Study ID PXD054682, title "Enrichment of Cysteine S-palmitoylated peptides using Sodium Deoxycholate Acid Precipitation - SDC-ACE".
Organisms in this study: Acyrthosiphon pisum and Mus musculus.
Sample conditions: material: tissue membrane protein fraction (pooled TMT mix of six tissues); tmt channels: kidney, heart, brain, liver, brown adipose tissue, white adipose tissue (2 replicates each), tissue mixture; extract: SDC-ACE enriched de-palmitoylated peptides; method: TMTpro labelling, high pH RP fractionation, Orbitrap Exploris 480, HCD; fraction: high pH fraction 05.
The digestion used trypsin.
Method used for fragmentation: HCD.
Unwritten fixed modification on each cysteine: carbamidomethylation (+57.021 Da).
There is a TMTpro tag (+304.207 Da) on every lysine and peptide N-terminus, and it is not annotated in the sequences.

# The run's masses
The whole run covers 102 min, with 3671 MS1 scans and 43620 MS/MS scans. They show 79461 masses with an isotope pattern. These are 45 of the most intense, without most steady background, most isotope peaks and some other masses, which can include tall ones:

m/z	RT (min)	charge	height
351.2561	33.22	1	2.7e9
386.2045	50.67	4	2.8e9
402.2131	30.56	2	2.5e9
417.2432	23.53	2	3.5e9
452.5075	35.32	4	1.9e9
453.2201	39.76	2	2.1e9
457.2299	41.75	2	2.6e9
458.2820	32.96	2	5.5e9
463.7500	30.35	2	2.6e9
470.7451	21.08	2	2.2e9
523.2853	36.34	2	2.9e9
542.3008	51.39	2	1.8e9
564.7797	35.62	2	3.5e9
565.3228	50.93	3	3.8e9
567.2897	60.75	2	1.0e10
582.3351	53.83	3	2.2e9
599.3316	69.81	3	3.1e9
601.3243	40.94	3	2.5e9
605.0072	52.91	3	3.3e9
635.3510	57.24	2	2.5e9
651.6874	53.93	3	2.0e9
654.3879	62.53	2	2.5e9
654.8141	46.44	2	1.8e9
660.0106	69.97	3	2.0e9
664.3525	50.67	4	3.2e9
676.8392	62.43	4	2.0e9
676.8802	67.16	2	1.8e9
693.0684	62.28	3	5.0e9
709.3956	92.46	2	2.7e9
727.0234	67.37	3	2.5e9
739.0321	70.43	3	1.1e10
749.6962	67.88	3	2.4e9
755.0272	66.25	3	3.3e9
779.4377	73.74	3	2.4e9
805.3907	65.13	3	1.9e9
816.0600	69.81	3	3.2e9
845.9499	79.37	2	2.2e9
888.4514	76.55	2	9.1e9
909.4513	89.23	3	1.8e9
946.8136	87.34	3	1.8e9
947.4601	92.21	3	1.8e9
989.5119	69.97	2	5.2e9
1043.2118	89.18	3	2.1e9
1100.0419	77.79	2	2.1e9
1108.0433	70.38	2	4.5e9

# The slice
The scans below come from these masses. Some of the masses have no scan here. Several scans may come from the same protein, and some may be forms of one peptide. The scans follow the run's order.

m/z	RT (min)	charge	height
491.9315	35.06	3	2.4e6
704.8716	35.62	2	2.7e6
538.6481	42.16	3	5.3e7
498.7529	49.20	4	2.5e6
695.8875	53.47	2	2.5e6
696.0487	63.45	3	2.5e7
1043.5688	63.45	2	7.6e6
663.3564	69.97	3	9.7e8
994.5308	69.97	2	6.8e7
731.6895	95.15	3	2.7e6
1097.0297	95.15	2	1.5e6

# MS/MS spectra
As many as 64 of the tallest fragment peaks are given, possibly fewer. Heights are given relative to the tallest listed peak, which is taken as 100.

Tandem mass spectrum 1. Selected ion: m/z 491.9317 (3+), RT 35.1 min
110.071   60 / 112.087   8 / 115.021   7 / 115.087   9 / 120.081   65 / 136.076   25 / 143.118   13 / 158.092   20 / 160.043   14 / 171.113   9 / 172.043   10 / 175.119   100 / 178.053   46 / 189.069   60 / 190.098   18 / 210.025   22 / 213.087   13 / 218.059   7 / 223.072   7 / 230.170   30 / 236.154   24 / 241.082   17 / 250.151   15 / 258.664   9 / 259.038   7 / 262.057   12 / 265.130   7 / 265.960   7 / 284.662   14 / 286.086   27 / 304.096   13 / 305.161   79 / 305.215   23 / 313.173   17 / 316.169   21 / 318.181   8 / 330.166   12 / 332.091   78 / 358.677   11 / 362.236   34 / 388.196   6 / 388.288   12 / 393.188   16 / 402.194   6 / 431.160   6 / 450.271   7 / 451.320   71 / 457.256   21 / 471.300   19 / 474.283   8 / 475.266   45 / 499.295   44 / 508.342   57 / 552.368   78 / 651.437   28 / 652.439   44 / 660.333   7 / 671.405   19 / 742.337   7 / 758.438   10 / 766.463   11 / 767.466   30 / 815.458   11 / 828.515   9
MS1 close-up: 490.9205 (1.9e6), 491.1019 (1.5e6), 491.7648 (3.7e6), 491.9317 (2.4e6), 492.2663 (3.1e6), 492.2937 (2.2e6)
Peak annotations:
110.071 → imm(H)
136.076 → imm(Y)
250.151 → b2++
305.215 → whole tag
330.166 → b3++
358.677 → b4++
362.236 → b1
393.188 → b5-H2O++
402.194 → b5++
451.320 → y1
471.300 → a2
499.295 → b2
508.342 → y2
671.405 → y3
758.438 → y4
815.458 → y5
Candidates, best first: {"GHCGSYGK": "99%"}
From: Contactin-associated protein-like 4 (Cntnap4, Q99P47)

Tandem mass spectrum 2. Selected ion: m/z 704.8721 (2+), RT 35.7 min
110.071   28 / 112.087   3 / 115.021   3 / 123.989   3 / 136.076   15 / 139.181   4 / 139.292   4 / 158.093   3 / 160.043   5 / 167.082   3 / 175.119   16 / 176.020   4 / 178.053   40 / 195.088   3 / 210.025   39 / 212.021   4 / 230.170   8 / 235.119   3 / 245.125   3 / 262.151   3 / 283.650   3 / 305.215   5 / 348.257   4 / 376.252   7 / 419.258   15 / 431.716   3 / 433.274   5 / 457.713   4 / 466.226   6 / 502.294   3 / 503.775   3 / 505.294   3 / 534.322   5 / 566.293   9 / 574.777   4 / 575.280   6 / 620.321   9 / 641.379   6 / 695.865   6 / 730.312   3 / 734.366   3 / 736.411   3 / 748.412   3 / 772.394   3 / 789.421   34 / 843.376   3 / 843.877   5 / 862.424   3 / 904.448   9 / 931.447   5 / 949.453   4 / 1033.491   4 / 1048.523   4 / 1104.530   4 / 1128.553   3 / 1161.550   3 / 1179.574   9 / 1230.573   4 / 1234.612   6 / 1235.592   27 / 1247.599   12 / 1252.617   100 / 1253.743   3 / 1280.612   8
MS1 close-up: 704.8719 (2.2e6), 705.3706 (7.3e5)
Peak annotations:
112.087 → imm(R-NH3)
158.093 → y1-NH3
175.119 → y1
245.125 → y2-NH3
262.151 → y2
305.215 → whole tag
348.257 → a1
376.252 → b1
505.294 → b2
620.321 → b3
695.865 → prec-H2O++
734.366 → b4
772.394 → y7-NH3
789.421 → y7
862.424 → b5
904.448 → y8
931.447 → b6-H2O
949.453 → b6
1033.491 → y9
1048.523 → b7
Candidates, best first: {"AEDNQSVVSR": "99%"}
From: Islet cell autoantigen 1-like protein (Ica1l, Q3TY65)

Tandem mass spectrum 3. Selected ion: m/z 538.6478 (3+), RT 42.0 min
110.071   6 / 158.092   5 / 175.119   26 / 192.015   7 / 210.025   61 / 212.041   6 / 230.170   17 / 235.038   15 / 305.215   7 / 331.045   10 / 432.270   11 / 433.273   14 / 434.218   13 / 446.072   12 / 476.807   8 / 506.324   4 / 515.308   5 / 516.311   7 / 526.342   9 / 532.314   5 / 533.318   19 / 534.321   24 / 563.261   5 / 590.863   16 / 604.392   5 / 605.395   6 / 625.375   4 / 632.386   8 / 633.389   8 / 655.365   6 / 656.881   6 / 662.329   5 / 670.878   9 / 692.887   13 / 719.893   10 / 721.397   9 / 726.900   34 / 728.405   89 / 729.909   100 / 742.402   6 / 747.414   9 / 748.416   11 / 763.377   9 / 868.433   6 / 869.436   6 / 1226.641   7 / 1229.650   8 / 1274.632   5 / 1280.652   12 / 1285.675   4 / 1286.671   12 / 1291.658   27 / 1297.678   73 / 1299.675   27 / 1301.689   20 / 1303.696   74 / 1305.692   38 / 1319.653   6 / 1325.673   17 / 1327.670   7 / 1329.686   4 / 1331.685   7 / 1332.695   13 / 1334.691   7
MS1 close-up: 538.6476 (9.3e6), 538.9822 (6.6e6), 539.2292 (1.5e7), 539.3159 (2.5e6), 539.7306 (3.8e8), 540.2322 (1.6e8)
Peak annotations:
158.092 → y1-NH3
175.119 → y1
305.215 → whole tag
434.218 → y3
476.807 → b3++
526.342 → b4++
563.261 → y4
590.863 → b5++
662.329 → y5
670.878 → b6++
763.377 → y6
Candidates, best first: {"NKTVECVR": "90%"}
From: Catechol O-methyltransferase domain-containing protein 1 (Comtd1, Q8BIG7)

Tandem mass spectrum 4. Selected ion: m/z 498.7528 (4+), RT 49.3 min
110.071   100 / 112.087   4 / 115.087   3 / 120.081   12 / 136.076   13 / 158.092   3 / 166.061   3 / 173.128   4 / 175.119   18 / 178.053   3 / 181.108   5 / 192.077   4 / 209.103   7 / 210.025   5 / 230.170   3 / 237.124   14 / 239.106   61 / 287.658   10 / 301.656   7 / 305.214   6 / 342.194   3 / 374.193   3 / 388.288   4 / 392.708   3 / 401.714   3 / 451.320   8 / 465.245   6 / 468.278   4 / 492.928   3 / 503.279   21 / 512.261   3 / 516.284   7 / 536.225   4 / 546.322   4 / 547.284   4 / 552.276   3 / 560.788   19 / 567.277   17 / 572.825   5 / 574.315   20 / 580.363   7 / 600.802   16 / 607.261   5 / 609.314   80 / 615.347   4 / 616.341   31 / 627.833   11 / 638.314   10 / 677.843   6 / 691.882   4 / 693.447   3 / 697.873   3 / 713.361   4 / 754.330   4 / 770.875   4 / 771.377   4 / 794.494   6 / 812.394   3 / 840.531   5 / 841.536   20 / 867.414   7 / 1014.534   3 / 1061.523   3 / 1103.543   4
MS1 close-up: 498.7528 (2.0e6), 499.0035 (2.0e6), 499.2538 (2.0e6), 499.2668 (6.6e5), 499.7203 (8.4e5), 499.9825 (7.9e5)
Peak annotations:
110.071 → imm(H)
112.087 → imm(R-NH3)
120.081 → imm(F)
158.092 → y1-NH3
175.119 → y1
181.108 → internal AH-CO
209.103 → internal AH
305.214 → whole tag
374.193 → y9+++
503.279 → b2-CH4SO
512.261 → y8++
536.225 → y4
552.276 → y9-NH3++
560.788 → y9++
567.277 → b2
574.315 → b3-CH4SO
600.802 → y10-NH3++
607.261 → y5
609.314 → y10++
638.314 → b3
677.843 → y11++
713.361 → y12++
754.330 → y6
770.875 → y13++
771.377 → y13++ iso1
867.414 → y7
1103.543 → y9-NH3
Candidates, best first: {"M[Oxidation]DAHPPRLFACSNR": "99%"}
From: Gelsolin (Gsn, P13020)

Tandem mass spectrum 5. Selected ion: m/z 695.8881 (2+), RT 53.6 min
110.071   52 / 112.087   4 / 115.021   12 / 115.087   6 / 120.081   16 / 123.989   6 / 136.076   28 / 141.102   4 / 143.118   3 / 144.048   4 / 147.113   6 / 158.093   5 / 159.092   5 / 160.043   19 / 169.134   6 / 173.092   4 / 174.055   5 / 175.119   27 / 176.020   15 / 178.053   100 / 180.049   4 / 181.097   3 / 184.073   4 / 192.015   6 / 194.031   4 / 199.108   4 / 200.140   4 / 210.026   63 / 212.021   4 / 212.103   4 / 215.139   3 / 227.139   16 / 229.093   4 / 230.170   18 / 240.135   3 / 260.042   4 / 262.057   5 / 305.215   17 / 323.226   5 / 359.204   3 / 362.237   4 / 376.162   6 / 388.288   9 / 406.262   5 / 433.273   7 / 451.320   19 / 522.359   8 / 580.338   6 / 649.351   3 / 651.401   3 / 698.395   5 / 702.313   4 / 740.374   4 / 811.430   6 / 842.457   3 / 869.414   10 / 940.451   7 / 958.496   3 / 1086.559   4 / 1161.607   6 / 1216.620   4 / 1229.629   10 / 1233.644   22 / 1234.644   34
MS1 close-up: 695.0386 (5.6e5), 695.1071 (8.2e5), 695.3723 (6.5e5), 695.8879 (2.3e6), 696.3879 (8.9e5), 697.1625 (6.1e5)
Peak annotations:
120.081 → imm(F)
305.215 → whole tag
362.237 → b1
433.273 → b2
451.320 → y1
522.359 → y2
580.338 → b3
651.401 → y3
740.374 → b4
811.430 → y4
869.414 → b5
940.451 → b6
958.496 → y5
Candidates, best first: {"GAFCEAK": "90%"}
From: AT-rich interactive domain-containing protein 4B (Arid4b, A2CG63) (or a close relative)

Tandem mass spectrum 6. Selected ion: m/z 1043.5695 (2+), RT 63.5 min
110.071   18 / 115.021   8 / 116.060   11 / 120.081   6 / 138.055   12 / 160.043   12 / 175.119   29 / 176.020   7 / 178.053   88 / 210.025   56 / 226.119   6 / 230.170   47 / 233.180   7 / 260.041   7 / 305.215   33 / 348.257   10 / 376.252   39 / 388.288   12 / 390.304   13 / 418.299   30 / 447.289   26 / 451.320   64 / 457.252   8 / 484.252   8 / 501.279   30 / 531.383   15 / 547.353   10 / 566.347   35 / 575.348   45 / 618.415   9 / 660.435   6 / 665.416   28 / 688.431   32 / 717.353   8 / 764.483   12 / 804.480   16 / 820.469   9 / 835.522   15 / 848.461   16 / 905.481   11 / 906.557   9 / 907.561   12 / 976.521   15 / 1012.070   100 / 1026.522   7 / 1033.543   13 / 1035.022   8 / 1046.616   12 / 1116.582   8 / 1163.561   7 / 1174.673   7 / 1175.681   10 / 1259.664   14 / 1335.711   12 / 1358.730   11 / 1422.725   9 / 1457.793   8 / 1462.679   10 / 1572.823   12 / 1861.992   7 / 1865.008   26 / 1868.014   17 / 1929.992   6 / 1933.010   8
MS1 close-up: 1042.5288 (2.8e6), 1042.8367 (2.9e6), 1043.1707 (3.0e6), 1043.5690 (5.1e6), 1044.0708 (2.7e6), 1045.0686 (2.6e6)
Peak annotations:
305.215 → whole tag
348.257 → a1
376.252 → b1
447.289 → b2
451.320 → y1
547.353 → a3
566.347 → y2
575.348 → b3
660.435 → a4
665.416 → y3
688.431 → b4
764.483 → y4
820.469 → a5
835.522 → y5
848.461 → b5
905.481 → b6
906.557 → y6
976.521 → b7
1033.543 → b8
1046.616 → y8-CH4SO
1116.582 → b9-CH4SO
1163.561 → b9-NH3
1174.673 → y10-CH4SO
1175.681 → y10-CH4SO iso1
Candidates, best first: {"AAQLCGAGM[Oxidation]AAVVDK": "99%"}
From: Hexokinase-2 (Hk2, O08528)

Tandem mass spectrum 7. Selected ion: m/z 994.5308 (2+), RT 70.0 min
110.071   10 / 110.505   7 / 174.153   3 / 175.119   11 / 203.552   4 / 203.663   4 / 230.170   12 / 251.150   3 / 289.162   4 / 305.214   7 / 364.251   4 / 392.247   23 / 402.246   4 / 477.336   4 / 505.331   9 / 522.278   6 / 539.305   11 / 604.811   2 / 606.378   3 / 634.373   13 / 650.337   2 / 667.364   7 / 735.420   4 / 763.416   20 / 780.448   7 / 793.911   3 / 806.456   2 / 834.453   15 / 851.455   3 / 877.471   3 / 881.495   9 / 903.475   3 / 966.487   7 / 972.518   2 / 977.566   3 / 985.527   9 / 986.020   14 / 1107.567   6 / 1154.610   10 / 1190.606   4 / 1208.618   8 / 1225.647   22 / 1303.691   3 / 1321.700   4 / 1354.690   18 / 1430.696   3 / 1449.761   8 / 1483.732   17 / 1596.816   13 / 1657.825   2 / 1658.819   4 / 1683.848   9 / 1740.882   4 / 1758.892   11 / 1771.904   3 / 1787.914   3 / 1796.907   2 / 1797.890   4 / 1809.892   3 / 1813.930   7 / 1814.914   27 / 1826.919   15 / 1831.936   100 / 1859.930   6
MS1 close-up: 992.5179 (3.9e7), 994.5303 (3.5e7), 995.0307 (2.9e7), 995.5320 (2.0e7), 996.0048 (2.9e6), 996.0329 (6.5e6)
Peak annotations:
110.071 → imm(H)
175.119 → y1
251.150 → internal HL
289.162 → y2
305.214 → whole tag
364.251 → a1
392.247 → b1
402.246 → y3
477.336 → a2
505.331 → b2
522.278 → y4-NH3
539.305 → y4
604.811 → y10-NH3++
606.378 → a3
634.373 → b3
650.337 → y5-NH3
667.364 → y5
735.420 → a4
763.416 → b4
780.448 → y6
793.911 → b11++
806.456 → a5
834.453 → b5
881.495 → y7
985.527 → prec-H2O++
986.020 → prec-NH3++
1107.567 → b7
1154.610 → y9
1190.606 → b8-H2O
1208.618 → b8
1225.647 → y10
1303.691 → b9-H2O
1321.700 → b9
1354.690 → y11
1449.761 → b10
1483.732 → y12
1596.816 → y13
1796.907 → b13-NH3
1813.930 → b13
Candidates, best first: {"SIEEACLTLQHLNR": "99%"}
From: Microtubule-associated protein 1A (Map1a, Q9QYR6)

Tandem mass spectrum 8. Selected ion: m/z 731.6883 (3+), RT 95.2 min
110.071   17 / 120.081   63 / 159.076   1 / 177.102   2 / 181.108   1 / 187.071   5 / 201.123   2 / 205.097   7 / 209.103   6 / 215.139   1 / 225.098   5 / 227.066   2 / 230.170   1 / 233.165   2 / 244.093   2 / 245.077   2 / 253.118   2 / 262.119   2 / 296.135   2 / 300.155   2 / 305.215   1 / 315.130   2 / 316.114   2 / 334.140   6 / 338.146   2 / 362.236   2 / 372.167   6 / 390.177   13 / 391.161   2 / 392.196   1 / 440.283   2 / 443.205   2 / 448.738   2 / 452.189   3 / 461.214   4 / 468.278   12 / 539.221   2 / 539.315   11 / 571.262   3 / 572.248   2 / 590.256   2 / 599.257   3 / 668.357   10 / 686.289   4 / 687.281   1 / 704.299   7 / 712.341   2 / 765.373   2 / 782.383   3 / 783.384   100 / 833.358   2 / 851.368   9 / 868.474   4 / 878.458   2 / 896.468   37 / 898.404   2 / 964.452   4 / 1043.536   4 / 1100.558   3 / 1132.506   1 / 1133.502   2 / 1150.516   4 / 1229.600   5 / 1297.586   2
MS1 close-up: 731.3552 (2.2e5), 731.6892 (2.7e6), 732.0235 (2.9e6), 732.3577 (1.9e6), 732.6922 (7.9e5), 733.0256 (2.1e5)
Peak annotations:
110.071 → imm(H)
120.081 → imm(F)
159.076 → internal GE-CO
177.102 → internal FG-CO
181.108 → internal AH-CO
187.071 → internal GE
205.097 → internal FG
209.103 → internal AH
225.098 → internal HS
227.066 → internal ED-H2O
244.093 → internal NE
245.077 → internal ED
253.118 → y2
262.119 → internal FN
296.135 → internal AHS
300.155 → internal GEL
305.215 → whole tag
315.130 → internal NEA
316.114 → internal AED
334.140 → internal FGE
338.146 → internal EAH
372.167 → y3-H2O
390.177 → y3
391.161 → internal FNE
440.283 → a1
443.205 → y4-H2O
452.189 → internal NEAH
461.214 → y4
468.278 → b1
539.315 → b2
572.248 → y5-H2O
590.256 → y5
668.357 → b3
686.289 → y6-H2O
704.299 → y6
765.373 → b4-H2O
783.384 → b4
833.358 → y7-H2O
851.368 → y7
868.474 → a5
878.458 → b5-H2O
896.468 → b5
964.452 → y8
1043.536 → b6
1100.558 → b7
1132.506 → y10-H2O
1133.502 → y10-H2O iso1
1150.516 → y10
1229.600 → b8
1297.586 → y11
Candidates, best first: {"YAEDIFGELFNEAHSF": "99%"}
From: Actin-binding protein WASF1 (Wasf1, Q8R5H6)

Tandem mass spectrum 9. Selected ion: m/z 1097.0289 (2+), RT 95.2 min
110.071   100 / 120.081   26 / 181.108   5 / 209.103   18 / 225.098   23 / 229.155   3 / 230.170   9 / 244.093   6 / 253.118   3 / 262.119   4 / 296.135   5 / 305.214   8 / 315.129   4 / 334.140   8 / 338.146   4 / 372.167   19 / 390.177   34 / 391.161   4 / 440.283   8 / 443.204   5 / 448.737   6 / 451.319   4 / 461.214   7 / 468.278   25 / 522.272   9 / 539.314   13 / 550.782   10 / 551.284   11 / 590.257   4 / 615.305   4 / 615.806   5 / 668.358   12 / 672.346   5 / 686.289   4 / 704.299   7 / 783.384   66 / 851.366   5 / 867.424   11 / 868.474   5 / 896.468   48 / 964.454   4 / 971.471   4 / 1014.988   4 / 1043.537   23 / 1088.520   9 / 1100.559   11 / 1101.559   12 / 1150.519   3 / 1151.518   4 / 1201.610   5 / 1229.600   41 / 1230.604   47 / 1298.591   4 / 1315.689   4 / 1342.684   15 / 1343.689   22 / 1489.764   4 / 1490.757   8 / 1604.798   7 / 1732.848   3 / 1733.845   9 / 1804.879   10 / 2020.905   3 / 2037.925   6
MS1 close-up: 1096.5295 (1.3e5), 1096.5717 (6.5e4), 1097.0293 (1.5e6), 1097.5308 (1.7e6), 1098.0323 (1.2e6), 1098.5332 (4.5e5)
The same neutral mass as scan 8, in a different charge state and at about the same time. Shared peaks include scan 8's y2, y3, y4, y5, y6, y7, y8 and y10.
Peak annotations:
110.071 → imm(H)
120.081 → imm(F)
181.108 → internal AH-CO
209.103 → internal AH
225.098 → internal HS
244.093 → internal NE
253.118 → y2
262.119 → internal FN
296.135 → internal AHS
305.214 → whole tag
315.129 → internal NEA
334.140 → internal FGE
338.146 → internal EAH
372.167 → y3-H2O
390.177 → y3
391.161 → internal FNE
440.283 → a1
443.204 → y4-H2O
461.214 → y4
468.278 → b1
539.314 → b2
590.257 → y5
668.358 → b3
686.289 → y6-H2O
704.299 → y6
783.384 → b4
851.366 → y7
868.474 → a5
896.468 → b5
964.454 → y8
1043.537 → b6
1088.520 → prec-NH3++
1100.559 → b7
1101.559 → b7 iso1
1150.519 → y10
1151.518 → y10 iso1
1201.610 → a8
1229.600 → b8
1230.604 → b8 iso1
1342.684 → b9
1343.689 → b9 iso1
1489.764 → b10
1732.848 → b12
Candidates, best first: {"YAEDIFGELFNEAHSF": "99%"}
From: Actin-binding protein WASF1 (Wasf1, Q8R5H6)

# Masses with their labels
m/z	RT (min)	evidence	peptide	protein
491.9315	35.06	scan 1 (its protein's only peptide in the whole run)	GHCGSYGK	Cntnap4 (rests on one peptide)
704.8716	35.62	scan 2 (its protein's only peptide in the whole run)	AEDNQSVVSR	Ica1l (rests on one peptide)
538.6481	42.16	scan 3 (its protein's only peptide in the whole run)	NKTVECVR	Comtd1 (rests on one peptide)
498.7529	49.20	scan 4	M[Oxidation]DAHPPRLFACSNR	Gsn
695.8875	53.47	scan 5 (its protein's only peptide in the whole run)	GAFCEAK	Arid4b (or a close relative) (rests on one peptide)
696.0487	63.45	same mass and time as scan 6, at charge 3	AAQLCGAGM[Oxidation]AAVVDK	Hk2
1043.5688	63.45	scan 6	AAQLCGAGM[Oxidation]AAVVDK	Hk2
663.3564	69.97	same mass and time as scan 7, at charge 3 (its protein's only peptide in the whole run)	SIEEACLTLQHLNR	Map1a (rests on one peptide)
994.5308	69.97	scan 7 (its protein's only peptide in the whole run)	SIEEACLTLQHLNR	Map1a (rests on one peptide)
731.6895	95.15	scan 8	YAEDIFGELFNEAHSF	Wasf1
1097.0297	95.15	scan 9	YAEDIFGELFNEAHSF	Wasf1